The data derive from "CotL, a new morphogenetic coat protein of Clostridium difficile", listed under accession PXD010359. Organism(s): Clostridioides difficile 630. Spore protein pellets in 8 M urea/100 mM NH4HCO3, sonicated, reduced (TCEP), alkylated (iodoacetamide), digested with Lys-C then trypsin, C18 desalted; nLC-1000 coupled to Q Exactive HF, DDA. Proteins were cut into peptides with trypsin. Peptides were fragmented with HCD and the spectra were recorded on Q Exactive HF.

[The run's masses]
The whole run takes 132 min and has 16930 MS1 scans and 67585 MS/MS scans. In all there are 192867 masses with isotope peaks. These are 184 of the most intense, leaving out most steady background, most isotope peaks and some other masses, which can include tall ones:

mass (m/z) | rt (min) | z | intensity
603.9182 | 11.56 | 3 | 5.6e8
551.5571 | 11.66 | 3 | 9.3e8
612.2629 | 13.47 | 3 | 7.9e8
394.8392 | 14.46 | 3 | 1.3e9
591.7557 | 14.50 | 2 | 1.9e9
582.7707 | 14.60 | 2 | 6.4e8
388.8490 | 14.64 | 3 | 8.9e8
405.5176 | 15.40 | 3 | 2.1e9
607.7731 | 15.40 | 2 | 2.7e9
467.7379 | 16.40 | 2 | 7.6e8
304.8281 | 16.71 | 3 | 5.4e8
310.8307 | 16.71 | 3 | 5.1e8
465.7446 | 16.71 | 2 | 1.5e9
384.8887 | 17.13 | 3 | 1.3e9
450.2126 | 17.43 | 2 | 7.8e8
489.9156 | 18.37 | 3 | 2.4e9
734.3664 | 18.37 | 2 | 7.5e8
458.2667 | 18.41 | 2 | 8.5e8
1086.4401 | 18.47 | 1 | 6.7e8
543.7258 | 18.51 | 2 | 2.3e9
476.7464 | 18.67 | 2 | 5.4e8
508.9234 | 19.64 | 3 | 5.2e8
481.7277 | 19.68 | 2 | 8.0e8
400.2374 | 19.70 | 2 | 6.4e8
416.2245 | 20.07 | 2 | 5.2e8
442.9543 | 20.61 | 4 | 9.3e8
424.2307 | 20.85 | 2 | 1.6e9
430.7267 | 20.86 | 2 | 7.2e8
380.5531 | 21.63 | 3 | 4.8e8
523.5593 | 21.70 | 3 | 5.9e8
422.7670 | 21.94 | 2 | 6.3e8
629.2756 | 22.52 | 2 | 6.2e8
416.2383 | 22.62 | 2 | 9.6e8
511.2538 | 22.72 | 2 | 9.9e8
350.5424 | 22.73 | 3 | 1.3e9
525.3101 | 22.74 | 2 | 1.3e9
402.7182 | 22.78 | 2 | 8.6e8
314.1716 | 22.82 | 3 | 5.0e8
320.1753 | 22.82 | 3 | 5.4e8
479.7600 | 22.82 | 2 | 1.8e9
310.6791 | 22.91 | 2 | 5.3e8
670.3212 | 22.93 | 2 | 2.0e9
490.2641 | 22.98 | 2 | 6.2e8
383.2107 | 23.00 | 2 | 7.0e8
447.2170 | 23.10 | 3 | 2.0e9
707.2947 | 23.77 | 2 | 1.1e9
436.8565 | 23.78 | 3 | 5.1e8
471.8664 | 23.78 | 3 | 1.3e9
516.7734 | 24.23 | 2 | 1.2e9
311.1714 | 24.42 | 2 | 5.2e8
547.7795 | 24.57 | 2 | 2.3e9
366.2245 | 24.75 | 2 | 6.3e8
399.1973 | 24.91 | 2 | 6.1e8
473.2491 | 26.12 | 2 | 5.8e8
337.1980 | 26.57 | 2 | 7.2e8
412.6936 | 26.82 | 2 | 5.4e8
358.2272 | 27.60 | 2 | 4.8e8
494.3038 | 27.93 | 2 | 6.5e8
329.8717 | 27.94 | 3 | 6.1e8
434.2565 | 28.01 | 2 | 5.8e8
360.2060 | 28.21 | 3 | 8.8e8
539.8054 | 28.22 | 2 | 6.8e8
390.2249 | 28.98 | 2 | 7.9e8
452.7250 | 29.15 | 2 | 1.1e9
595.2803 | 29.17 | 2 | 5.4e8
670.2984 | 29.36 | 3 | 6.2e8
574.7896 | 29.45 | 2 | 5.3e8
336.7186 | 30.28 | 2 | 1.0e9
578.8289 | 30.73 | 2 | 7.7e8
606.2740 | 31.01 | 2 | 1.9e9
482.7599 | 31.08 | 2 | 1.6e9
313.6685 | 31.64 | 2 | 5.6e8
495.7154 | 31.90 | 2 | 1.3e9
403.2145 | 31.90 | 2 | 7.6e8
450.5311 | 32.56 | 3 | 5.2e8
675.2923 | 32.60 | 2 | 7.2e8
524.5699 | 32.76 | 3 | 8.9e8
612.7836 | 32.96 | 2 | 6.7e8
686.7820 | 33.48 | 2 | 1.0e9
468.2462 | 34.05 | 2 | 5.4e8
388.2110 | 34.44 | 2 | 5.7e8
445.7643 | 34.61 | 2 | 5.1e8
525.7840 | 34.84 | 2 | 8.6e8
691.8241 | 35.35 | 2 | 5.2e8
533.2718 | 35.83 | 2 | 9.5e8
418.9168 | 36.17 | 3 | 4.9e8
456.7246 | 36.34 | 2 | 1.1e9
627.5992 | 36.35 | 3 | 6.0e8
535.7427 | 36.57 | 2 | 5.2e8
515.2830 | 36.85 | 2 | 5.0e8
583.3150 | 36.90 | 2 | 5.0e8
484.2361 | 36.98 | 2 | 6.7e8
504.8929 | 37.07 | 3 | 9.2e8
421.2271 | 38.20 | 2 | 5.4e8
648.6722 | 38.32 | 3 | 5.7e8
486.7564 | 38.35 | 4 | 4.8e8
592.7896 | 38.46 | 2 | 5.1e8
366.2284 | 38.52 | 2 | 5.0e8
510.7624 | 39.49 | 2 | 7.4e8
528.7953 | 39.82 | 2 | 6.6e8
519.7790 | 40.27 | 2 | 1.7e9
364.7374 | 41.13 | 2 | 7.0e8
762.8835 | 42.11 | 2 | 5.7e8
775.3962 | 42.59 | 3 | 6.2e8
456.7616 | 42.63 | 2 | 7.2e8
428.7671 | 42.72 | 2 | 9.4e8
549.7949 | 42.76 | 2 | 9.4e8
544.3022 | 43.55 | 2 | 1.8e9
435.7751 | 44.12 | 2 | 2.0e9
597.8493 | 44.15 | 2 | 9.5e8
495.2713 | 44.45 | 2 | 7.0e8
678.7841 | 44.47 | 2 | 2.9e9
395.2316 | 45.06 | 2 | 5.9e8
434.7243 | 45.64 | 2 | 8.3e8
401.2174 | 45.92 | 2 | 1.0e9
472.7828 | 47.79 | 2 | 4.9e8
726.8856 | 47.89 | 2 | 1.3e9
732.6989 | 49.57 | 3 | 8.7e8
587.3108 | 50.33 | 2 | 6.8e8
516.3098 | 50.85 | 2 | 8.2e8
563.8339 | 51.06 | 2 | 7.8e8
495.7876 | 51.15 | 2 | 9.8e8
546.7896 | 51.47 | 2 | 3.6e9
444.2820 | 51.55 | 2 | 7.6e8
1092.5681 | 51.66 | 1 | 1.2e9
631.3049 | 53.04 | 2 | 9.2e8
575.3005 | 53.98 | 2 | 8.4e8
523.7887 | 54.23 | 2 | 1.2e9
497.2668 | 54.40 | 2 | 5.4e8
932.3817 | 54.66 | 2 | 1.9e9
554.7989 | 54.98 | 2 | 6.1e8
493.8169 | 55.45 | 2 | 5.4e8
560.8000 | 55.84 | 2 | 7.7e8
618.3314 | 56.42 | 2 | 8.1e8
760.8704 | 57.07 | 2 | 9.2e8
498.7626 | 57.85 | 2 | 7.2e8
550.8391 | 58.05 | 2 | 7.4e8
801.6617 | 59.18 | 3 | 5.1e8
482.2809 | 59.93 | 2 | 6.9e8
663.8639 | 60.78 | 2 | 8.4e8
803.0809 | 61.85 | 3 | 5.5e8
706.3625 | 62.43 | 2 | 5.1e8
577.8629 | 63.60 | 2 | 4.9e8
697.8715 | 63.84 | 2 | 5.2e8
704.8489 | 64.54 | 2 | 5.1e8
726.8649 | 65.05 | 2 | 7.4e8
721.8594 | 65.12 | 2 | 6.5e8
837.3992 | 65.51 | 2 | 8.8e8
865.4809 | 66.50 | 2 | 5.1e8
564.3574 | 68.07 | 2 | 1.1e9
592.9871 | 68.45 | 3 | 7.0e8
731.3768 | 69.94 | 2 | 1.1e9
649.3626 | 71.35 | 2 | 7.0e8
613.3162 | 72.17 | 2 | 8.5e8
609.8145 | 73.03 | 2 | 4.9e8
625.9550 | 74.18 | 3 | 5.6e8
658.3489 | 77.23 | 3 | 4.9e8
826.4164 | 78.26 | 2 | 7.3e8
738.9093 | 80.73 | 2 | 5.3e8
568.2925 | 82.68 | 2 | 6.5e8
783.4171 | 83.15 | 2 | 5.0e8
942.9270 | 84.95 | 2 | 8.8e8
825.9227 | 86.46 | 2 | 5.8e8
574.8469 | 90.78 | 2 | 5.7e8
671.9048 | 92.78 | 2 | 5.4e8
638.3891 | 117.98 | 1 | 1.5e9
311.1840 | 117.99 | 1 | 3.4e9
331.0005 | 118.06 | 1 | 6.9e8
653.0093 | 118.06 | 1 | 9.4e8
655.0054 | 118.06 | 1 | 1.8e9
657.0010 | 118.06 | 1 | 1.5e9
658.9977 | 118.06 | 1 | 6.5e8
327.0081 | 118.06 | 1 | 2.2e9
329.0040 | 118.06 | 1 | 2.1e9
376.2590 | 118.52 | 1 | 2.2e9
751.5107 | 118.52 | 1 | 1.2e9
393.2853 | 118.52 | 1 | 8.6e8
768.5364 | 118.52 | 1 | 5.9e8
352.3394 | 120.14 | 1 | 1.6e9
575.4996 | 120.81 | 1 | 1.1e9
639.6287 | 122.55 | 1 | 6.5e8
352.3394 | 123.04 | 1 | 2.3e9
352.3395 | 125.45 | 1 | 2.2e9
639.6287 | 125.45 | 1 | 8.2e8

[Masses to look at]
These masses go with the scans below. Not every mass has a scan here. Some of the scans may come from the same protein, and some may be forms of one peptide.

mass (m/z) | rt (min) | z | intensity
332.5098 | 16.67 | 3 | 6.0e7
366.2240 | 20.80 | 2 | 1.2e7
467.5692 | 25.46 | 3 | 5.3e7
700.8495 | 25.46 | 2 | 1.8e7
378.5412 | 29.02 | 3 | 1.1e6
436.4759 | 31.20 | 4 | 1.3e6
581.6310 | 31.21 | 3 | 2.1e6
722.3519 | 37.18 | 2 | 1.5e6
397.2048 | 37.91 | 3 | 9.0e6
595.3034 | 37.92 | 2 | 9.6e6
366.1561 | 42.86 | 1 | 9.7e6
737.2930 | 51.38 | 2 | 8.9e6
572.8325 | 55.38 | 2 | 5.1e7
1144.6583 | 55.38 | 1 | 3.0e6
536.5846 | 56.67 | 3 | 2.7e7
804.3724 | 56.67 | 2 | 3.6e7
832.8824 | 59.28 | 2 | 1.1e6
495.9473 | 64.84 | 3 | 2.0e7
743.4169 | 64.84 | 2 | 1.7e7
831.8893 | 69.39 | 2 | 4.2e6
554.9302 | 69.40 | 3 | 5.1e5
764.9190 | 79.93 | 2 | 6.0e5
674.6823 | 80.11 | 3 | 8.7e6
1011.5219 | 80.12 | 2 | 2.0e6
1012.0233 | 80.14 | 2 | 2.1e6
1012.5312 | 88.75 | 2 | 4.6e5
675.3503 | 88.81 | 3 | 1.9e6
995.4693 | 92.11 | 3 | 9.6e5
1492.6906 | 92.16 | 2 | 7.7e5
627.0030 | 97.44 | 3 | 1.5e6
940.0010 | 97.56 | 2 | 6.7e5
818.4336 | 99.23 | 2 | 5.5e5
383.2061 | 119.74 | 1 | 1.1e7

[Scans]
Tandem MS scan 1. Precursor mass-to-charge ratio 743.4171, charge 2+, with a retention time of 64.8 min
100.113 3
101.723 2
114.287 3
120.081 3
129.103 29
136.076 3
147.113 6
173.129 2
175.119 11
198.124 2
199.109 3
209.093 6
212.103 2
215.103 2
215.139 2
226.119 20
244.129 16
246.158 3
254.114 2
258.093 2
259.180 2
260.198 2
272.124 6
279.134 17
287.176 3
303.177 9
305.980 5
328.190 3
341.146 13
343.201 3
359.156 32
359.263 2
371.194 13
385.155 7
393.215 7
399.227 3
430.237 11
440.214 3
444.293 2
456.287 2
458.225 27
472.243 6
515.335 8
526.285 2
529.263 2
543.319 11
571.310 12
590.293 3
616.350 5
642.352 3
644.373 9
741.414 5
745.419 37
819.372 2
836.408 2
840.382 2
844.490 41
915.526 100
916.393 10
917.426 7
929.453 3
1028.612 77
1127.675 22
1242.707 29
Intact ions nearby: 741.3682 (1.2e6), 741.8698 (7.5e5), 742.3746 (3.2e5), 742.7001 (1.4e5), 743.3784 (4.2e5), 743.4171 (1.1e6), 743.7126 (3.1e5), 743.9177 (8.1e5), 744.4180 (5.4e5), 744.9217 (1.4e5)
Putative peptide: DKDVIAVTEAVVAR, confident
Annotation: {"175.119": "y1", "246.158": "y2", "444.293": "y4", "515.335": "y5", "644.373": "y6", "745.419": "y7", "844.490": "y8", "915.526": "y9", "1028.612": "y10", "1127.675": "y11", "1242.707": "y12", "244.129": "b2", "359.156": "b3", "458.225": "b4", "571.310": "b5", "642.352": "b6", "741.414": "b7", "226.119": "b2-H2O", "341.146": "b3-H2O", "440.214": "b4-H2O", "215.103": "internal-DV", "399.227": "internal-DVIA"}

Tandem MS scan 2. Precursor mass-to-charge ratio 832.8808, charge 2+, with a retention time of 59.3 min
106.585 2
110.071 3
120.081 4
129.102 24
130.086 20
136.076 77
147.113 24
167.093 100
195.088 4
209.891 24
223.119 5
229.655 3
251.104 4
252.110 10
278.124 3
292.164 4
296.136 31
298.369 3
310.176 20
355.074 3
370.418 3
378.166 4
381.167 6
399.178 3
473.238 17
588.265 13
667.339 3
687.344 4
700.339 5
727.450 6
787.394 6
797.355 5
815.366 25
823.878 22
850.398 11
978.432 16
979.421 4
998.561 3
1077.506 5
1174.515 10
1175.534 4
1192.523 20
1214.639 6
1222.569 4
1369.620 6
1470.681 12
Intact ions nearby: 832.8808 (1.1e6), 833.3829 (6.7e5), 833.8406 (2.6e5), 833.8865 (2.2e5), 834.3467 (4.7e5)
Putative peptide: H(cam)TFTGVDYVDYYK, tentative; else (cam)-HTFTGVDYVDYYK, doubtful
Annotation (best match): {"147.113": "y1", "310.176": "y2", "473.238": "y3", "588.265": "y4", "687.344": "y5", "850.398": "y6", "1222.569": "y10", "1369.620": "y11", "1470.681": "y12", "296.136": "b2", "700.339": "b6", "815.366": "b7", "978.432": "b8", "1077.506": "b9", "1192.523": "b10", "129.102": "y1-H2O", "130.086": "y1-NH3", "292.164": "y2-H2O", "278.124": "b2-H2O", "797.355": "b7-H2O", "399.178": "b7-H2O++", "1174.515": "b10-H2O", "167.093": "a1", "823.878": "p-H2O++", "378.166": "internal-VDY", "110.071": "immonium H", "120.081": "immonium F", "136.076": "immonium Y"}

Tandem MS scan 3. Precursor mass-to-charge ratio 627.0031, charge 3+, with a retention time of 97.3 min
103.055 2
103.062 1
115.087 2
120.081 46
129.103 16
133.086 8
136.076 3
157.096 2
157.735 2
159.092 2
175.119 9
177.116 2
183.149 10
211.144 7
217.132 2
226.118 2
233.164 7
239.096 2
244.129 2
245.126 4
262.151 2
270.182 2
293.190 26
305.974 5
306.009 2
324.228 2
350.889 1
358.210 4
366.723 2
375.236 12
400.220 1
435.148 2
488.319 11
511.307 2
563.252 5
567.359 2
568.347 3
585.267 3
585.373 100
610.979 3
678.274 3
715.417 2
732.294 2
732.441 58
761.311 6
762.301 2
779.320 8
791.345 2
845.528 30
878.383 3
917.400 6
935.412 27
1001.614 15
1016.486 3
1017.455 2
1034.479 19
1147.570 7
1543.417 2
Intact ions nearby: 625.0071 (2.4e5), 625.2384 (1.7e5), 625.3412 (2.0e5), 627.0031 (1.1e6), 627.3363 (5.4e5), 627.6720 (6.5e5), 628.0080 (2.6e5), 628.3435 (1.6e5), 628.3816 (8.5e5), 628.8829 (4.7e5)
Putative peptide: DKFGDDTVGVIFPILSR, confident
Annotation: {"175.119": "y1", "262.151": "y2", "375.236": "y3", "488.319": "y4", "585.373": "y5", "293.190": "y5++", "732.441": "y6", "366.723": "y6++", "845.528": "y7", "1001.614": "y9", "244.129": "b2", "563.252": "b5", "678.274": "b6", "779.320": "b7", "878.383": "b8", "935.412": "b9", "1034.479": "b10", "1147.570": "b11", "245.126": "y2-NH3", "358.210": "y3-NH3", "567.359": "y5-H2O", "568.347": "y5-NH3", "715.417": "y6-NH3", "226.118": "b2-H2O", "761.311": "b7-H2O", "762.301": "b7-NH3", "917.400": "b9-H2O", "1017.455": "b10-NH3", "129.103": "internal-VG-CO", "157.096": "internal-VG", "183.149": "internal-PI-CO", "211.144": "internal-PI", "270.182": "internal-GVI", "324.228": "internal-PIL", "435.148": "internal-FGDD", "120.081": "immonium F"}

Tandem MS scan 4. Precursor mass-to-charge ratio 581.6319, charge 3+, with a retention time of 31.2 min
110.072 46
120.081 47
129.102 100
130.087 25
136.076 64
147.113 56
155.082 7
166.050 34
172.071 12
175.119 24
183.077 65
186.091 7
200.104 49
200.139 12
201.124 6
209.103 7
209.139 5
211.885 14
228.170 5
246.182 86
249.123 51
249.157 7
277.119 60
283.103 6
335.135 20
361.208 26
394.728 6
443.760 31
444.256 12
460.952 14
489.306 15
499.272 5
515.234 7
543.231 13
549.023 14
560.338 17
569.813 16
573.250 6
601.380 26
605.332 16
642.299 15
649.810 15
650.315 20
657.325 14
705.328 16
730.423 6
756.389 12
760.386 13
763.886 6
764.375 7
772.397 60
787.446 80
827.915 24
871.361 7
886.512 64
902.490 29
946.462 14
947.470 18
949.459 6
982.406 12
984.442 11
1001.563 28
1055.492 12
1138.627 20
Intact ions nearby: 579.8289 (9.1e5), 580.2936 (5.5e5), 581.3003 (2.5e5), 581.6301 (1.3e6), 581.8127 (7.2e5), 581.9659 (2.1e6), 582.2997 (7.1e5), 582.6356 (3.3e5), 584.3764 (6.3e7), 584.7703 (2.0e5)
Putative peptide: AQGNYAHVDNIAKDVK, confident
Annotation: {"147.113": "y1", "246.182": "y2", "361.208": "y3", "489.306": "y4", "560.338": "y5", "902.490": "y8", "1001.563": "y9", "1138.627": "y10", "569.813": "y10++", "605.332": "y11++", "772.397": "y14++", "200.104": "b2", "129.102": "y1-H2O", "130.087": "y1-NH3", "228.170": "y2-H2O", "763.886": "y14-NH3++", "827.915": "y15-NH3++", "183.077": "b2-NH3", "172.071": "internal-GN", "200.139": "internal-AK", "209.103": "internal-AH", "335.135": "internal-GNY", "110.072": "immonium H", "136.076": "immonium Y"}

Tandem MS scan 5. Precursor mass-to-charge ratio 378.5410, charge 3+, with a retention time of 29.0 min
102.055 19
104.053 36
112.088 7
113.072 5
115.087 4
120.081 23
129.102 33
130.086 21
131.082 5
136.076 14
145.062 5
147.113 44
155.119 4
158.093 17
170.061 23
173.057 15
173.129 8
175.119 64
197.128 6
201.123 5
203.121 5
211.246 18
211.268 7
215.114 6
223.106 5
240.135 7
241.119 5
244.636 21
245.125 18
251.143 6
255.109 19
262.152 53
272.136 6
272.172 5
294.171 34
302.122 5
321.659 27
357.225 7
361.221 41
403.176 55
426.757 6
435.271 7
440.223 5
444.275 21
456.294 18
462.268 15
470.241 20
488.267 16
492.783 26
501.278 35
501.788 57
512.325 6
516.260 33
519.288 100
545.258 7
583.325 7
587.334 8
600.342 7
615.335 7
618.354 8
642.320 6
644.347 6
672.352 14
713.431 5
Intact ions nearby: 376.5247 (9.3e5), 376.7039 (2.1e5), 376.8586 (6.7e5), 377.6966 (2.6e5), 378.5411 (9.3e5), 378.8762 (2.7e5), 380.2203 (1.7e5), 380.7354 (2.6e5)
Putative peptide: MDRLVGTVSR, confident
Annotation: {"175.119": "y1", "262.152": "y2", "361.221": "y3", "462.268": "y4", "519.288": "y5", "618.354": "y6", "444.275": "y8++", "501.788": "y9++", "403.176": "b3", "516.260": "b4", "615.335": "b5", "672.352": "b6", "158.093": "y1-NH3", "245.125": "y2-NH3", "501.278": "y5-H2O", "251.143": "y5-H2O++", "600.342": "y6-H2O", "713.431": "y7-H2O", "435.271": "y8-H2O++", "492.783": "y9-H2O++", "488.267": "a4", "587.334": "a5", "173.129": "internal-TV-CO", "201.123": "internal-TV", "272.136": "internal-DR", "104.053": "immonium M", "112.088": "immonium R-NH3"}

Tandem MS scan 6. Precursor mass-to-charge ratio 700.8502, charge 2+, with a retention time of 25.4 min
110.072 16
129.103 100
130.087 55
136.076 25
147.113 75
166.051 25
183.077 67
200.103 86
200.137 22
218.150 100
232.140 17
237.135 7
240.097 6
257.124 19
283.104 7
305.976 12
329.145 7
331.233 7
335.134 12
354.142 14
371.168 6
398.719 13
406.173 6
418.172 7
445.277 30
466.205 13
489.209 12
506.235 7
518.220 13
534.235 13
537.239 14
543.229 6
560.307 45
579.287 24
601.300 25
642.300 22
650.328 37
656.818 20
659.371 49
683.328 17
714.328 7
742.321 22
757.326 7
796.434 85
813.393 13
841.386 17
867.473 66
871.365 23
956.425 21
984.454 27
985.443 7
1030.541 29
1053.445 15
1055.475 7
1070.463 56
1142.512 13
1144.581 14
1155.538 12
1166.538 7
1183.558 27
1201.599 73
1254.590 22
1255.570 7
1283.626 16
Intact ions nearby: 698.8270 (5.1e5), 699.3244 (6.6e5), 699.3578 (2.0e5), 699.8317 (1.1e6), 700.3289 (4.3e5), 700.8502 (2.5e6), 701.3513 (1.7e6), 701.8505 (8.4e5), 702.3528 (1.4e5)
Against scan 4, the neutral mass is about 342.19 Da lighter. Shared peaks include that scan's b2 and y1. Moved by the same mass, divided by the ion's charge: scan 4's y5 to 218.150 (y2 here), y8 to 560.307 (y5 here), y9 to 659.371 (y6 here), y10 to 796.434 (y7 here), y10++ to 398.719 (y7++ here).
Putative peptide: AQGNYAHVDNIAK, confident
Annotation: {"147.113": "y1", "218.150": "y2", "331.233": "y3", "445.277": "y4", "560.307": "y5", "659.371": "y6", "796.434": "y7", "398.719": "y7++", "867.473": "y8", "1030.541": "y9", "1144.581": "y10", "1201.599": "y11", "601.300": "y11++", "200.103": "b2", "257.124": "b3", "371.168": "b4", "534.235": "b5", "742.321": "b7", "841.386": "b8", "956.425": "b9", "1070.463": "b10", "1183.558": "b11", "1254.590": "b12", "129.103": "y1-H2O", "130.087": "y1-NH3", "656.818": "y12-NH3++", "183.077": "b2-NH3", "240.097": "b3-NH3", "354.142": "b4-NH3", "1053.445": "b10-NH3", "1166.538": "b11-NH3", "506.235": "a5", "714.328": "a7", "237.135": "internal-HV", "329.145": "internal-VDN", "335.134": "internal-GNY", "406.173": "internal-GNYA", "466.205": "internal-HVDN", "110.072": "immonium H", "136.076": "immonium Y"}

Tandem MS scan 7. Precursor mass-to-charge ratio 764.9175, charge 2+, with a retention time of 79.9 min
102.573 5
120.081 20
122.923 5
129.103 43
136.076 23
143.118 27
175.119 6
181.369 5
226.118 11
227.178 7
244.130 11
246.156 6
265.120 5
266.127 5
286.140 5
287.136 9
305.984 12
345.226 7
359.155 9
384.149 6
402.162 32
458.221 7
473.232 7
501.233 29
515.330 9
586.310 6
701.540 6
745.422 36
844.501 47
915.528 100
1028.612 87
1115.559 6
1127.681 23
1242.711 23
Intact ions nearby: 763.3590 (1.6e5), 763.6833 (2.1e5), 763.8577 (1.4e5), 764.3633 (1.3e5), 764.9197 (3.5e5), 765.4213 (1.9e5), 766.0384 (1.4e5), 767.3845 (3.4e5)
Compared with scan 1, this peptide measures about 43.00 Da heavier. Shared peaks include scan 1's y1, y2, y5, y7, y9, y10, y11 and y12. Shifted by that mass: scan 1's b2 to 287.136, b3 to 402.162, b4 to 501.233.
Putative peptide: (carb)-DKDVIAVTEAVVAR, leaning; else DK(carb)DVIAVTEAVVAR, doubtful
Annotation (best match): {"175.119": "y1", "246.156": "y2", "345.226": "y3", "515.330": "y5", "745.422": "y7", "915.528": "y9", "1028.612": "y10", "1127.681": "y11", "1242.711": "y12", "287.136": "b2", "402.162": "b3", "501.233": "b4", "384.149": "b3-H2O", "244.130": "internal-KD"}

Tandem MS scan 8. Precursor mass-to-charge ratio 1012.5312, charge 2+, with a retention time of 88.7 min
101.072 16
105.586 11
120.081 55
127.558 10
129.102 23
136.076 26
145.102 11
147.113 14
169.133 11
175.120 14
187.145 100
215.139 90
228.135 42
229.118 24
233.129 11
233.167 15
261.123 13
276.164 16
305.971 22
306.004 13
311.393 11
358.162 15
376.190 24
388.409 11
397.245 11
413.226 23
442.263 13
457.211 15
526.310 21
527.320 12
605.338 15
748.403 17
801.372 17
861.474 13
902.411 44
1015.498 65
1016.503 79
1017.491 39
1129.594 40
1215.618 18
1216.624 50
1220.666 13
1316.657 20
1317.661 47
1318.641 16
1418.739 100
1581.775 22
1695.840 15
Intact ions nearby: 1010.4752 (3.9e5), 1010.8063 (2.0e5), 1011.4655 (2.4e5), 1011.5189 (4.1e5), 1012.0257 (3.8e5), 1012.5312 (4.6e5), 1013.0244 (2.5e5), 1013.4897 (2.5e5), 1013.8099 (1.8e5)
Putative peptide: TILNYTTSILTC(cam)DIHTR picked at isotope +2, fairly confident
Annotation: {"175.120": "y1", "276.164": "y2", "413.226": "y3", "526.310": "y4", "801.372": "y6", "902.411": "y7", "1015.498": "y8", "1215.618": "y10", "1316.657": "y11", "215.139": "b2", "442.263": "b4", "605.338": "b5", "187.145": "a2", "136.076": "immonium Y", "1016.503": "y8 isotope", "1216.624": "y10 isotope", "1317.661": "y11 isotope"}

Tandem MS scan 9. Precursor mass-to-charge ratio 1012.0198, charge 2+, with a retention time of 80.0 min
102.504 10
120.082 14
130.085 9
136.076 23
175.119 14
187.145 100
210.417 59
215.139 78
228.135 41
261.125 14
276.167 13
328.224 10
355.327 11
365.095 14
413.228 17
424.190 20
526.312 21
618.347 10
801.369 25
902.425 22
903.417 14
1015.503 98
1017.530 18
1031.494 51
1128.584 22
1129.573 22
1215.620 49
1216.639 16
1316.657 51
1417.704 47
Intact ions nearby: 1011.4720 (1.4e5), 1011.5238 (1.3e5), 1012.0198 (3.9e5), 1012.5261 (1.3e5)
Putative peptide: TILNYTTSILTC(cam)DIHTR picked at isotope +1, confident
Annotation: {"175.119": "y1", "276.167": "y2", "413.228": "y3", "526.312": "y4", "801.369": "y6", "902.425": "y7", "1015.503": "y8", "1128.584": "y9", "1215.620": "y10", "1316.657": "y11", "1417.704": "y12", "215.139": "b2", "328.224": "b3", "187.145": "a2", "228.135": "internal-LN", "136.076": "immonium Y"}

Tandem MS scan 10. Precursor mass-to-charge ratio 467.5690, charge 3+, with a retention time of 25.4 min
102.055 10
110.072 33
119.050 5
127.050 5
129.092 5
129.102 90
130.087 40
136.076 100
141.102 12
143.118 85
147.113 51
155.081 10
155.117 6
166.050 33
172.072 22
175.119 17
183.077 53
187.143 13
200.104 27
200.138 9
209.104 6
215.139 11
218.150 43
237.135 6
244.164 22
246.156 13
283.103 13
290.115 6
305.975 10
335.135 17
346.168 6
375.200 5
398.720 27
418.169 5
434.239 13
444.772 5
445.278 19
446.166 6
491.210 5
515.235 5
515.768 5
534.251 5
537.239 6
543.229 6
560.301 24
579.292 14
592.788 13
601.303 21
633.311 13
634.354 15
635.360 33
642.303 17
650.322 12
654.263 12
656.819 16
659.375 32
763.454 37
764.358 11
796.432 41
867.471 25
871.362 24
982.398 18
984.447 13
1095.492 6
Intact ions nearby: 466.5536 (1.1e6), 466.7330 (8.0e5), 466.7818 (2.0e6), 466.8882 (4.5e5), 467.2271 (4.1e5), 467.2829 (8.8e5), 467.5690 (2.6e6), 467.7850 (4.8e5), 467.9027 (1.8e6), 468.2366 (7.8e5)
Same neutral mass as scan 6, at another charge and at about the same time. Shared peaks include scan 6's y2, y4, y5, y6, y7, y7++, y8 and y11++.
Putative peptide: AQGNYAHVDNIAK, confident
Annotation: {"147.113": "y1", "218.150": "y2", "445.278": "y4", "560.301": "y5", "659.375": "y6", "796.432": "y7", "398.720": "y7++", "867.471": "y8", "434.239": "y8++", "515.768": "y9++", "601.303": "y11++", "200.104": "b2", "129.102": "y1-H2O", "130.087": "y1-NH3", "592.788": "y11-NH3++", "656.819": "y12-NH3++", "183.077": "b2-NH3", "172.072": "internal-GN", "209.104": "internal-AH", "237.135": "internal-HV", "335.135": "internal-GNY", "110.072": "immonium H", "136.076": "immonium Y"}

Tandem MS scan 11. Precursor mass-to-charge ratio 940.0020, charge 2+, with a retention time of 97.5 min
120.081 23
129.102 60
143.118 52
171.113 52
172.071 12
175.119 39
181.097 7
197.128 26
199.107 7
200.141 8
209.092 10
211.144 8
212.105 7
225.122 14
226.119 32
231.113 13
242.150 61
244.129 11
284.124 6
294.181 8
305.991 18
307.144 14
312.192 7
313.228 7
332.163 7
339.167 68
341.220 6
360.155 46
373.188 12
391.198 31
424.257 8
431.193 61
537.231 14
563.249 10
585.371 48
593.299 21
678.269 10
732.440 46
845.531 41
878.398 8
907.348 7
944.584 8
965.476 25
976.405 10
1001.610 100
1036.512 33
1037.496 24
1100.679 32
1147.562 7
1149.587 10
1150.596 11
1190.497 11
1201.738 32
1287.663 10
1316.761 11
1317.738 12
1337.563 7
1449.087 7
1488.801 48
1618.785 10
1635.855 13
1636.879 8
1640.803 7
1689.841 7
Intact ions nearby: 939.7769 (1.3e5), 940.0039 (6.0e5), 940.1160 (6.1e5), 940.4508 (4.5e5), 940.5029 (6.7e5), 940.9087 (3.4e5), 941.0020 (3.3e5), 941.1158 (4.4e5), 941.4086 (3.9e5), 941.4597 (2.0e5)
Same neutral mass as scan 3, in a different charge state and at about the same time. The peaks in common include that scan's b6, b8, b11, y1, y5, y6, y7 and y9.
Putative peptide: DKFGDDTVGVIFPILSR, confident
Annotation: {"175.119": "y1", "585.371": "y5", "732.440": "y6", "845.531": "y7", "944.584": "y8", "1001.610": "y9", "1100.679": "y10", "1201.738": "y11", "1316.761": "y12", "1488.801": "y14", "1635.855": "y15", "244.129": "b2", "391.198": "b3", "563.249": "b5", "678.269": "b6", "878.398": "b8", "1147.562": "b11", "226.119": "b2-H2O", "373.188": "b3-H2O", "431.193": "b4-NH3", "211.144": "internal-PI", "120.081": "immonium F"}
Probably co-isolated: GIAVASANDAC(cam)VAMAEHLAGSVEGFVDR (3+, m/z 939.78): b2 171.113, b3 242.150, b4 341.220, y10 1036.512, y11 1149.587

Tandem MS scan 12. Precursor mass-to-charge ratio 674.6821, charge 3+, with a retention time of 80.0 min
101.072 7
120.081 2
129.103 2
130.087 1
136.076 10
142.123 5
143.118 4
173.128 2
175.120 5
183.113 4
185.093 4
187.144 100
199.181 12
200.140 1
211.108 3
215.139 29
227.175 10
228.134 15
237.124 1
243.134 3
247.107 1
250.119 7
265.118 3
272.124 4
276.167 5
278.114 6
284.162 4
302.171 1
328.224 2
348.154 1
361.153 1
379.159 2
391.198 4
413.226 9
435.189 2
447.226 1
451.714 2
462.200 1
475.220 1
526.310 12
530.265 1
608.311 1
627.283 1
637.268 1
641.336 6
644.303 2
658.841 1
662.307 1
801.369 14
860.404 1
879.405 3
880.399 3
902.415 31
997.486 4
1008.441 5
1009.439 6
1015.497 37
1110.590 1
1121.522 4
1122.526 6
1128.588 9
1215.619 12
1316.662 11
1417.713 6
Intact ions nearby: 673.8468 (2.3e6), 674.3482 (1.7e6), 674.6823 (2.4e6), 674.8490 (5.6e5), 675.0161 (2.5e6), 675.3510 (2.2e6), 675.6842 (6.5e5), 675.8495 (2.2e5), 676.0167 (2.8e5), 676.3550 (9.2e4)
Putative peptide: TILNYTTSILTC(cam)DIHTR, confident
Annotation: {"175.120": "y1", "276.167": "y2", "413.226": "y3", "526.310": "y4", "641.336": "y5", "801.369": "y6", "902.415": "y7", "451.714": "y7++", "1015.497": "y8", "1128.588": "y9", "1215.619": "y10", "608.311": "y10++", "1316.662": "y11", "658.841": "y11++", "1417.713": "y12", "215.139": "b2", "328.224": "b3", "997.486": "y8-H2O", "187.144": "a2", "199.181": "internal-IL-CO", "200.140": "internal-LN-CO", "227.175": "internal-IL", "228.134": "internal-LN", "237.124": "internal-YT-CO", "247.107": "internal-YT-H2O", "250.119": "internal-NY-CO", "265.118": "internal-YT", "278.114": "internal-NY", "284.162": "internal-TSI-H2O", "302.171": "internal-TSI", "361.153": "internal-NYT-H2O", "379.159": "internal-NYT", "391.198": "internal-LNY", "136.076": "immonium Y"}

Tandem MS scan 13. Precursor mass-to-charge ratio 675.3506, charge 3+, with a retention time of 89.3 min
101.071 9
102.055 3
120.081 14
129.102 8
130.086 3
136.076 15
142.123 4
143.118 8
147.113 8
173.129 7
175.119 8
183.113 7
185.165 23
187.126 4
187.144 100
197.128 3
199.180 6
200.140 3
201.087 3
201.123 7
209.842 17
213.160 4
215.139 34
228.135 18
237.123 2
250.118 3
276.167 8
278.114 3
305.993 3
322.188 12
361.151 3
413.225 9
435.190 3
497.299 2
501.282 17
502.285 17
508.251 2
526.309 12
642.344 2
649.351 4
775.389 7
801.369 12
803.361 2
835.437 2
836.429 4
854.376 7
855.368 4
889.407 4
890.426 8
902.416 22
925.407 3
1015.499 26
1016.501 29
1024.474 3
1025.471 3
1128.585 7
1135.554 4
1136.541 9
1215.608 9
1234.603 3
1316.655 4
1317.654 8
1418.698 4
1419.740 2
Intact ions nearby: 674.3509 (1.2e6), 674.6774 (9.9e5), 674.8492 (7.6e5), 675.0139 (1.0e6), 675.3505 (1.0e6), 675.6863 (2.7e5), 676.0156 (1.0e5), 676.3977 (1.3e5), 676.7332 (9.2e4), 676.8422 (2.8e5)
Putative peptide: TILNYTTSILTC(cam)DIHTR picked at isotope +2, confident
Annotation: {"175.119": "y1", "276.167": "y2", "413.225": "y3", "526.309": "y4", "801.369": "y6", "902.416": "y7", "1015.499": "y8", "508.251": "y8++", "1128.585": "y9", "1215.608": "y10", "1316.655": "y11", "215.139": "b2", "197.128": "b2-H2O", "187.144": "a2", "173.129": "internal-SI-CO", "183.113": "internal-SI-H2O", "200.140": "internal-LN-CO", "201.123": "internal-SI", "228.135": "internal-LN", "250.118": "internal-NY-CO", "278.114": "internal-NY", "136.076": "immonium Y", "1016.501": "y8 isotope", "1317.654": "y11 isotope"}

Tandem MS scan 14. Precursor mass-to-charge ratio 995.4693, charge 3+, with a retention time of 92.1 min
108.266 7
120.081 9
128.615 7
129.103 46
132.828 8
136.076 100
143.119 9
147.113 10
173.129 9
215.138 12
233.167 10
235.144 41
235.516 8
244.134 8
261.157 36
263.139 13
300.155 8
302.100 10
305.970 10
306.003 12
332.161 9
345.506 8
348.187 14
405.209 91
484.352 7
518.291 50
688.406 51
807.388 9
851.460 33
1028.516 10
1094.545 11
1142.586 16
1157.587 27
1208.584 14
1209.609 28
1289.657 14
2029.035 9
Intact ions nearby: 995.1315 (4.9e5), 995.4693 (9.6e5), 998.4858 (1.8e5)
Putative peptide: VYSLDDIMTASVDGSGYNDQYGLLGSNK picked at isotope +2, fairly confident
Annotation: {"147.113": "y1", "261.157": "y2", "348.187": "y3", "405.209": "y4", "518.291": "y5", "688.406": "y7", "851.460": "y8", "1094.545": "y10", "1208.584": "y11", "263.139": "b2", "129.103": "y1-H2O", "244.134": "y2-NH3", "332.161": "b3-H2O", "235.144": "a2", "136.076": "immonium Y"}

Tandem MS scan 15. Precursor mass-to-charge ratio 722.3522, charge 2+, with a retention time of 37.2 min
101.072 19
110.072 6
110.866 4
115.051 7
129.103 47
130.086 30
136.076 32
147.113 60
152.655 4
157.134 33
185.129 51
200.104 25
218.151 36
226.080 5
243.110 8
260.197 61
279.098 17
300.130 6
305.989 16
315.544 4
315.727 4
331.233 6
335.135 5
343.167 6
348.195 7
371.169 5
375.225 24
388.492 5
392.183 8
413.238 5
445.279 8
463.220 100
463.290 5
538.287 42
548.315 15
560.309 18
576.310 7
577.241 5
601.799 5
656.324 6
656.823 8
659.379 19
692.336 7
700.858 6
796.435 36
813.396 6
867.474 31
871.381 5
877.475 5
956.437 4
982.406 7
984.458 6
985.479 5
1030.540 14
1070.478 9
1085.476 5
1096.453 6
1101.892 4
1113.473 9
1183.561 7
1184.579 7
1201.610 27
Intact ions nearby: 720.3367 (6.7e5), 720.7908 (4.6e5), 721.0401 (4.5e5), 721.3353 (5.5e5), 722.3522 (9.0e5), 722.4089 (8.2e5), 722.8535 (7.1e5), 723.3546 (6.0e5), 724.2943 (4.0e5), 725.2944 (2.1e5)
Relative to scan 6, this peptide measures about 43.00 Da heavier. Shared peaks include that scan's y3, y4, y5, y6, y7, y8, y9 and y11. Moved by the same mass: scan 6's b2 to 243.110, b3 to 300.130, b5 to 577.241, b10 to 1113.473.
Putative peptide: (carb)-AQGNYAHVDNIAK, fairly confident
Annotation: {"147.113": "y1", "218.151": "y2", "331.233": "y3", "445.279": "y4", "560.309": "y5", "659.379": "y6", "796.435": "y7", "867.474": "y8", "1030.540": "y9", "1201.610": "y11", "115.051": "b1", "243.110": "b2", "300.130": "b3", "577.241": "b5", "1113.473": "b10", "129.103": "y1-H2O", "130.086": "y1-NH3", "1184.579": "y11-NH3", "656.324": "y12-H2O++", "656.823": "y12-NH3++", "226.080": "b2-NH3", "982.406": "b9-NH3", "1096.453": "b10-NH3", "1085.476": "a10", "157.134": "internal-IA-CO", "185.129": "internal-IA", "335.135": "internal-GNY", "101.072": "immonium Q", "110.072": "immonium H", "136.076": "immonium Y"}

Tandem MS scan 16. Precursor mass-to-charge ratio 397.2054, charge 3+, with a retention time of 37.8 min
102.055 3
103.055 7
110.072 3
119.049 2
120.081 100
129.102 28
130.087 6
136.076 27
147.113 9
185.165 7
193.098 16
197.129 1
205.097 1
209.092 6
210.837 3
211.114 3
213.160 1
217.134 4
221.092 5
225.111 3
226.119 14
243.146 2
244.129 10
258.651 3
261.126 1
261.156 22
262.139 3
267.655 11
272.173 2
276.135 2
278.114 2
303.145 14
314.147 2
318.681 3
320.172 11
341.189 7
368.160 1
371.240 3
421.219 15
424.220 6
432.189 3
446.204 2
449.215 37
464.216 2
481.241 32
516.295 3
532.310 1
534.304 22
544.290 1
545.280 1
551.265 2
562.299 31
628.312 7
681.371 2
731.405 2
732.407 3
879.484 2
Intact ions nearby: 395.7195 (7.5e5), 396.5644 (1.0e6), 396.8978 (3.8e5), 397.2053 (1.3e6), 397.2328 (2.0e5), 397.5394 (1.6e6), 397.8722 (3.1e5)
Putative peptide: YRELFGYNK, confident
Annotation: {"147.113": "y1", "261.156": "y2", "424.220": "y3", "481.241": "y4", "628.312": "y5", "320.172": "b2", "449.215": "b3", "225.111": "b3++", "562.299": "b4", "129.102": "y1-H2O", "130.087": "y1-NH3", "243.146": "y2-H2O", "244.129": "y2-NH3", "464.216": "y4-NH3", "303.145": "b2-NH3", "432.189": "b3-NH3", "544.290": "b4-H2O", "421.219": "a3", "534.304": "a4", "193.098": "internal-GY-CO", "205.097": "internal-FG", "221.092": "internal-GY", "278.114": "internal-YN", "368.160": "internal-FGY", "102.055": "immonium E", "120.081": "immonium F", "136.076": "immonium Y"}

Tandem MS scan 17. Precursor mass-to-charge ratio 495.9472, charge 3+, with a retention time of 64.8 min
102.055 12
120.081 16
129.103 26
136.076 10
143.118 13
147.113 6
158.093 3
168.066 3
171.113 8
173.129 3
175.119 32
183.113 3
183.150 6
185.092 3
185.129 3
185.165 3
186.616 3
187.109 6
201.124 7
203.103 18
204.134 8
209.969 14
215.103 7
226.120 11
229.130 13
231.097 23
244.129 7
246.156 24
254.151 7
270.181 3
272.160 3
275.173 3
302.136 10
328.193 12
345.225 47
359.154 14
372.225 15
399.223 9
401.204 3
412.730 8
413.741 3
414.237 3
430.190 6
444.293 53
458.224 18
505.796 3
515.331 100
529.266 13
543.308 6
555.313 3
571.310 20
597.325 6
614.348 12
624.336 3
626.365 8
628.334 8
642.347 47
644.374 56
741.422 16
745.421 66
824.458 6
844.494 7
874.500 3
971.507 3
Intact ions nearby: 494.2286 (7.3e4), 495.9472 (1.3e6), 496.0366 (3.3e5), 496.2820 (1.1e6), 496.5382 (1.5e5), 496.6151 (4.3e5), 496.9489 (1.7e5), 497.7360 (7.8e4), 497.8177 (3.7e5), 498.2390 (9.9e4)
The same neutral mass as scan 1, at another charge and at about the same time. Shared peaks include scan 1's b7, y1, y2, y4, y5, y6, y7 and y8.
Putative peptide: DKDVIAVTEAVVAR, confident
Annotation: {"175.119": "y1", "246.156": "y2", "345.225": "y3", "444.293": "y4", "515.331": "y5", "644.374": "y6", "745.421": "y7", "844.494": "y8", "244.129": "b2", "359.154": "b3", "458.224": "b4", "571.310": "b5", "642.347": "b6", "741.422": "b7", "971.507": "b9", "158.093": "y1-NH3", "229.130": "y2-NH3", "626.365": "y6-H2O", "413.741": "y8-H2O++", "414.237": "y8-NH3++", "226.120": "b2-H2O", "624.336": "b6-H2O", "824.458": "b8-H2O", "412.730": "b8-H2O++", "614.348": "a6", "143.118": "internal-AV-CO", "171.113": "internal-AV", "173.129": "internal-VT-CO", "183.113": "internal-VT-H2O", "185.129": "internal-IA", "187.109": "internal-DV-CO", "201.124": "internal-VT", "203.103": "internal-TE-CO", "215.103": "internal-DV", "231.097": "internal-TE", "254.151": "internal-AVT-H2O", "270.181": "internal-AVV", "272.160": "internal-AVT", "302.136": "internal-TEA", "399.223": "internal-DVIA", "401.204": "internal-AVTE", "102.055": "immonium E"}

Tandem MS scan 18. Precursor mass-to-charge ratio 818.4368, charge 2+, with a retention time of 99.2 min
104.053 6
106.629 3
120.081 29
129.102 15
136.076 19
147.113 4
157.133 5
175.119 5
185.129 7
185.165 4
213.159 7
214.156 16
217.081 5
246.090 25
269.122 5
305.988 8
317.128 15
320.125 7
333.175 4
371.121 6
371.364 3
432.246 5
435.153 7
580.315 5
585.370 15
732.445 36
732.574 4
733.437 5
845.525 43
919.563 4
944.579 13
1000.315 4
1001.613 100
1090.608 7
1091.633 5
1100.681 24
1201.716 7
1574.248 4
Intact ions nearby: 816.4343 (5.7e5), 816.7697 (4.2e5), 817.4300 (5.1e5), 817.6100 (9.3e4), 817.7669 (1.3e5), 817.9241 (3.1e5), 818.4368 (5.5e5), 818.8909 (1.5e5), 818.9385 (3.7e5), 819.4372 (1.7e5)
Relative to scan 3, the neutral mass is about 243.13 Da lighter. Shared peaks include scan 3's y1, y5, y6, y7 and y9. Shifted by that mass: scan 3's b5 to 320.125 (b3 here), b6 to 435.153 (b4 here).
Putative peptide: FGDDTVGVIFPILSR, confident
Annotation: {"175.119": "y1", "585.370": "y5", "732.445": "y6", "845.525": "y7", "944.579": "y8", "1001.613": "y9", "1100.681": "y10", "1201.716": "y11", "320.125": "b3", "435.153": "b4", "185.165": "internal-VI-CO", "213.159": "internal-VI", "217.081": "internal-DT", "120.081": "immonium F"}

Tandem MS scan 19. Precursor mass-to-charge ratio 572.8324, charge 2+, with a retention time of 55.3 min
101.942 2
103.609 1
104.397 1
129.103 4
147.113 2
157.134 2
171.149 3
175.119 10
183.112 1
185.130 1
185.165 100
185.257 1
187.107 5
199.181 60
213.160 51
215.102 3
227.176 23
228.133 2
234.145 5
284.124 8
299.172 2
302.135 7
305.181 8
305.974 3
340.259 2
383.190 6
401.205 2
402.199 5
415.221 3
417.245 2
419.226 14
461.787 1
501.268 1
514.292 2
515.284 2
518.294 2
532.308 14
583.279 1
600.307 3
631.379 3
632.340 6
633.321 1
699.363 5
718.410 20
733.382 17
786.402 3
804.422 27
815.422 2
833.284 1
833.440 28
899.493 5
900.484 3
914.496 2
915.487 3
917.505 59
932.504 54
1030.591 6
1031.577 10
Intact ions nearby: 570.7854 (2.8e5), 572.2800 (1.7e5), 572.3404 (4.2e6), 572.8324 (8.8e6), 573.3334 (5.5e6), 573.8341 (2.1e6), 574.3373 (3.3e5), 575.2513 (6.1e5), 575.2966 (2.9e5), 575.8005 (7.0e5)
Putative peptide: IVVDSVLNASK, confident
Annotation: {"147.113": "y1", "234.145": "y2", "305.181": "y3", "419.226": "y4", "532.308": "y5", "631.379": "y6", "718.410": "y7", "833.440": "y8", "932.504": "y9", "1031.577": "y10", "213.160": "b2", "514.292": "b5", "129.103": "y1-H2O", "402.199": "y4-NH3", "515.284": "y5-NH3", "815.422": "y8-H2O", "914.496": "y9-H2O", "915.487": "y9-NH3", "185.165": "a2", "187.107": "internal-SV", "215.102": "internal-VD", "228.133": "internal-LN", "284.124": "internal-VDS-H2O", "299.172": "internal-LNA", "302.135": "internal-VDS", "401.205": "internal-VVDS", "415.221": "internal-DSVL"}
Probably co-isolated: IILATNTLER (2+, m/z 572.34): y1 175.119, b2 227.176, b3 340.259, y3 417.245, y4 518.294, y5 632.340, y6 733.382, y7 804.422, y8 917.505, y9 1030.591

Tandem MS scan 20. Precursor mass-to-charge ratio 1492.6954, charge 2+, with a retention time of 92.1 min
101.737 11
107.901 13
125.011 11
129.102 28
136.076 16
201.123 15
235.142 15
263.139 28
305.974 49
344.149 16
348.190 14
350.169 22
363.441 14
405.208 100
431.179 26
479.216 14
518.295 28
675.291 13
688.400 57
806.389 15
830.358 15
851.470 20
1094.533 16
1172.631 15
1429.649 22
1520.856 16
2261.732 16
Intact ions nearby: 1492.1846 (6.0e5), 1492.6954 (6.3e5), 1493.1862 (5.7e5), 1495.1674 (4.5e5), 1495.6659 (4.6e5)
Putative peptide: VYSLDDIMTASVDGSGYNDQYGLLGSNK picked at isotope +2, leaning; else VYSLDDIMTASVDGSGYN(deam)DQYGLLGSNK picked at isotope +1, doubtful
Annotation (best match): {"348.190": "y3", "405.208": "y4", "518.295": "y5", "688.400": "y7", "851.470": "y8", "1094.533": "y10", "263.139": "b2", "350.169": "b3", "806.389": "b7", "129.102": "y1-H2O", "675.291": "b6-H2O", "235.142": "a2", "201.123": "internal-SL", "431.179": "internal-SLDD", "479.216": "internal-YSLD", "136.076": "immonium Y"}

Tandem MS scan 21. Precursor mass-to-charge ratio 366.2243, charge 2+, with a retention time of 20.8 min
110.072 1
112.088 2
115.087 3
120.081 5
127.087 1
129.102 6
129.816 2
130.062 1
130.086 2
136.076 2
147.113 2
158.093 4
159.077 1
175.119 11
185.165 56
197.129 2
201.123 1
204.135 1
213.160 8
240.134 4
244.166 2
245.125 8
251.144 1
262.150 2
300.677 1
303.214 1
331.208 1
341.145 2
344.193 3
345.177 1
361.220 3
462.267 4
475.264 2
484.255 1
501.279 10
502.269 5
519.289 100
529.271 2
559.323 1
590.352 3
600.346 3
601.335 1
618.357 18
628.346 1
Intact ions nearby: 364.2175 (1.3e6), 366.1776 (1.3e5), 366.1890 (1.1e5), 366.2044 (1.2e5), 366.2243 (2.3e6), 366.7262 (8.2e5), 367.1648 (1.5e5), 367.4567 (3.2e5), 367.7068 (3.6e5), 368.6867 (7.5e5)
Compared with scan 5, this peptide measures about 402.17 Da lighter. The peaks in common include that scan's y1, y2, y3, y4, y5 and y6.
Putative peptide: LVGTVSR, confident
Annotation: {"175.119": "y1", "262.150": "y2", "361.220": "y3", "462.267": "y4", "519.289": "y5", "618.357": "y6", "213.160": "b2", "158.093": "y1-NH3", "245.125": "y2-NH3", "344.193": "y3-NH3", "501.279": "y5-H2O", "251.144": "y5-H2O++", "600.346": "y6-H2O", "601.335": "y6-NH3", "300.677": "y6-H2O++", "185.165": "a2", "159.077": "internal-GT", "201.123": "internal-TV", "345.177": "internal-GTVS", "112.088": "immonium R-NH3"}

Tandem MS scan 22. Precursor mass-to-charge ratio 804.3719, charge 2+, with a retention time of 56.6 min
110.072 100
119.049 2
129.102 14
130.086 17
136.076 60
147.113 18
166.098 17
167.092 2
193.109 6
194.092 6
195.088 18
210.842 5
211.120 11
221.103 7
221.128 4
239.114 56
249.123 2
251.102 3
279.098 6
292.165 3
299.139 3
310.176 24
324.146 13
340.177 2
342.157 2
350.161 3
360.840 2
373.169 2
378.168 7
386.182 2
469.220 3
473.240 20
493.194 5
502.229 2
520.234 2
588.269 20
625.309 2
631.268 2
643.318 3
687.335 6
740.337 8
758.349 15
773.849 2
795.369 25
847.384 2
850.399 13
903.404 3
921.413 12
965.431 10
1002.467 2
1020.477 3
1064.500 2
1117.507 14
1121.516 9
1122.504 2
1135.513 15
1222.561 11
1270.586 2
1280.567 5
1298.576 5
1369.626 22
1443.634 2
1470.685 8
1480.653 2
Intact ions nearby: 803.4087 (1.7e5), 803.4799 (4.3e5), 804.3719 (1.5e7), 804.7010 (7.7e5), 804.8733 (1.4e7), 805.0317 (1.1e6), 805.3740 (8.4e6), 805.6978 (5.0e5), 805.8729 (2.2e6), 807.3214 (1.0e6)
Putative peptide: HTFTGVDYVDYYK, confident
Annotation: {"147.113": "y1", "310.176": "y2", "473.240": "y3", "588.269": "y4", "687.335": "y5", "850.399": "y6", "965.431": "y7", "1064.500": "y8", "1121.516": "y9", "1222.561": "y10", "1369.626": "y11", "1470.685": "y12", "239.114": "b2", "386.182": "b3", "643.318": "b6", "758.349": "b7", "921.413": "b8", "1020.477": "b9", "1135.513": "b10", "1298.576": "b11", "129.102": "y1-H2O", "130.086": "y1-NH3", "292.165": "y2-H2O", "221.103": "b2-H2O", "469.220": "b4-H2O", "625.309": "b6-H2O", "740.337": "b7-H2O", "903.404": "b8-H2O", "1002.467": "b9-H2O", "1117.507": "b10-H2O", "1280.567": "b11-H2O", "1443.634": "b12-H2O", "211.120": "a2", "795.369": "p-H2O++", "221.128": "internal-TF-CO", "249.123": "internal-TF", "251.102": "internal-DY-CO", "279.098": "internal-DY", "373.169": "internal-TGVD", "378.168": "internal-VDY", "493.194": "internal-DYVD", "110.072": "immonium H", "136.076": "immonium Y"}

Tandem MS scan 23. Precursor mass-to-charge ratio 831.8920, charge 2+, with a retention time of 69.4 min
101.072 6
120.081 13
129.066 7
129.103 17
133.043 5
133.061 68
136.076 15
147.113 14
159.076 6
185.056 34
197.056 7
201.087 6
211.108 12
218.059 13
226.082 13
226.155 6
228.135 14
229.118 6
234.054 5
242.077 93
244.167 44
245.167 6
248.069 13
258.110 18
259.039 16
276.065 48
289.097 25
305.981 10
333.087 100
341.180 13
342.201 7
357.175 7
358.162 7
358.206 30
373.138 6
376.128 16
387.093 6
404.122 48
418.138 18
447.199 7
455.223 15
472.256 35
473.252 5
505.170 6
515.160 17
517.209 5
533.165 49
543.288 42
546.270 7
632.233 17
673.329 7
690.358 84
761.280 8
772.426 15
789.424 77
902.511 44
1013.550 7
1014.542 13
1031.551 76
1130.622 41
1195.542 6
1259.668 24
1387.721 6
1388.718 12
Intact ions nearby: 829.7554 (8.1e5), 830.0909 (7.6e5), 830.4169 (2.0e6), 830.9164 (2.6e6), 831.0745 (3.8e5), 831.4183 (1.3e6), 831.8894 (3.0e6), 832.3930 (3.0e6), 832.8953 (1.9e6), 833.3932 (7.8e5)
Putative peptide: DC(cam)GAEVEIVFANNPK, confident
Annotation: {"147.113": "y1", "244.167": "y2", "358.206": "y3", "472.256": "y4", "543.288": "y5", "690.358": "y6", "789.424": "y7", "902.511": "y8", "1031.551": "y9", "1130.622": "y10", "1259.668": "y11", "1387.721": "y13", "276.065": "b2", "333.087": "b3", "404.122": "b4", "533.165": "b5", "632.233": "b6", "761.280": "b7", "129.103": "y1-H2O", "226.155": "y2-H2O", "341.180": "y3-NH3", "455.223": "y4-NH3", "673.329": "y6-NH3", "1013.550": "y9-H2O", "515.160": "b5-H2O", "248.069": "a2", "376.128": "a4", "505.170": "a5", "101.072": "internal-GA-CO", "129.066": "internal-GA", "201.087": "internal-AE", "211.108": "internal-EV-H2O", "218.059": "internal-C(cam)G", "229.118": "internal-EV", "258.110": "internal-GAE", "289.097": "internal-C(cam)GA", "342.201": "internal-VEI", "357.175": "internal-GAEV", "358.162": "internal-EVE", "418.138": "internal-C(cam)GAE", "447.199": "internal-FANN", "120.081": "immonium F", "133.043": "immonium C(cam)"}

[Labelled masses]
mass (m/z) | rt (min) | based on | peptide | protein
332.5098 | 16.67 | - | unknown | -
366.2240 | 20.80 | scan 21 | LVGTVSR | Coenzyme F420:L-glutamate ligase-like domain-containing protein (Q187R2)
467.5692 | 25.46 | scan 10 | AQGNYAHVDNIAK | Coenzyme F420:L-glutamate ligase-like domain-containing protein (Q187R2)
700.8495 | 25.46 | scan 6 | AQGNYAHVDNIAK | Coenzyme F420:L-glutamate ligase-like domain-containing protein (Q187R2)
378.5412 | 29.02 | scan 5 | MDRLVGTVSR | Coenzyme F420:L-glutamate ligase-like domain-containing protein (Q187R2)
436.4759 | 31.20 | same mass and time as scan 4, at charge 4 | AQGNYAHVDNIAKDVK | Coenzyme F420:L-glutamate ligase-like domain-containing protein (Q187R2)
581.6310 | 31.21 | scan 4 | AQGNYAHVDNIAKDVK | Coenzyme F420:L-glutamate ligase-like domain-containing protein (Q187R2)
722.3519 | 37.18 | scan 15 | (carb)-AQGNYAHVDNIAK | Coenzyme F420:L-glutamate ligase-like domain-containing protein (Q187R2)
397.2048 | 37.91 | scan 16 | YRELFGYNK | Coenzyme F420:L-glutamate ligase-like domain-containing protein (Q187R2)
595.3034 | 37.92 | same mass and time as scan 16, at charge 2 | YRELFGYNK | Coenzyme F420:L-glutamate ligase-like domain-containing protein (Q187R2)
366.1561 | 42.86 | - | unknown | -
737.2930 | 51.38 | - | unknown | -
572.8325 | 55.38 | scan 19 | IVVDSVLNASK | Coenzyme F420:L-glutamate ligase-like domain-containing protein (Q187R2)
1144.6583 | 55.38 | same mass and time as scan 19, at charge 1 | IVVDSVLNASK | Coenzyme F420:L-glutamate ligase-like domain-containing protein (Q187R2)
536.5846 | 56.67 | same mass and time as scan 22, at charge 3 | HTFTGVDYVDYYK | Coenzyme F420:L-glutamate ligase-like domain-containing protein (Q187R2)
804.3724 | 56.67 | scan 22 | HTFTGVDYVDYYK | Coenzyme F420:L-glutamate ligase-like domain-containing protein (Q187R2)
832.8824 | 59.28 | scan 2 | H(cam)TFTGVDYVDYYK (site uncertain) | Coenzyme F420:L-glutamate ligase-like domain-containing protein (Q187R2)
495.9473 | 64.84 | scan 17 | DKDVIAVTEAVVAR | Coenzyme F420:L-glutamate ligase-like domain-containing protein (Q187R2)
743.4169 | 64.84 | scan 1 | DKDVIAVTEAVVAR | Coenzyme F420:L-glutamate ligase-like domain-containing protein (Q187R2)
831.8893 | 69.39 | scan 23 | DC(cam)GAEVEIVFANNPK | Coenzyme F420:L-glutamate ligase-like domain-containing protein (Q187R2)
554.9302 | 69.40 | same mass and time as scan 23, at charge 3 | DC(cam)GAEVEIVFANNPK | Coenzyme F420:L-glutamate ligase-like domain-containing protein (Q187R2)
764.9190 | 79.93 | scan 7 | (carb)-DKDVIAVTEAVVAR (site uncertain) | Coenzyme F420:L-glutamate ligase-like domain-containing protein (Q187R2)
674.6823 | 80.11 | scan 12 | TILNYTTSILTC(cam)DIHTR | Coenzyme F420:L-glutamate ligase-like domain-containing protein (Q187R2)
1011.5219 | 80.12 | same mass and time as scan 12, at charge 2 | TILNYTTSILTC(cam)DIHTR | Coenzyme F420:L-glutamate ligase-like domain-containing protein (Q187R2)
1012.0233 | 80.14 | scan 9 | TILNYTTSILTC(cam)DIHTR picked at isotope +1 | Coenzyme F420:L-glutamate ligase-like domain-containing protein (Q187R2)
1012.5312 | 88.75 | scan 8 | TILNYTTSILTC(cam)DIHTR picked at isotope +2 | Coenzyme F420:L-glutamate ligase-like domain-containing protein (Q187R2)
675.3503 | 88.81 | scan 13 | TILNYTTSILTC(cam)DIHTR picked at isotope +2 | Coenzyme F420:L-glutamate ligase-like domain-containing protein (Q187R2)
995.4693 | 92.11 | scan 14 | VYSLDDIMTASVDGSGYNDQYGLLGSNK picked at isotope +2 | Coenzyme F420:L-glutamate ligase-like domain-containing protein (Q187R2)
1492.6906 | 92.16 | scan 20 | VYSLDDIMTASVDGSGYNDQYGLLGSNK picked at isotope +2 (uncertain) | Coenzyme F420:L-glutamate ligase-like domain-containing protein (Q187R2)
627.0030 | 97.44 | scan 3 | DKFGDDTVGVIFPILSR | Coenzyme F420:L-glutamate ligase-like domain-containing protein (Q187R2)
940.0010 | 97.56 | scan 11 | DKFGDDTVGVIFPILSR | Coenzyme F420:L-glutamate ligase-like domain-containing protein (Q187R2)
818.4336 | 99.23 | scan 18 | FGDDTVGVIFPILSR | Coenzyme F420:L-glutamate ligase-like domain-containing protein (Q187R2)
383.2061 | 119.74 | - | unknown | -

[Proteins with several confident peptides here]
- Scans 1, 2, 3, 4, 5, 6, 7, 8, 9, 10, 11, 12, 13, 14, 15, 16, 17, 18, 19, 20, 21, 22 and 23: 13 peptides of Coenzyme F420:L-glutamate ligase-like domain-containing protein (CD630_19530, Q187R2). These scans cover residues 1-10, 26-36, 44-90, 145-166, 171-202 and 217-244 of its 399 residues.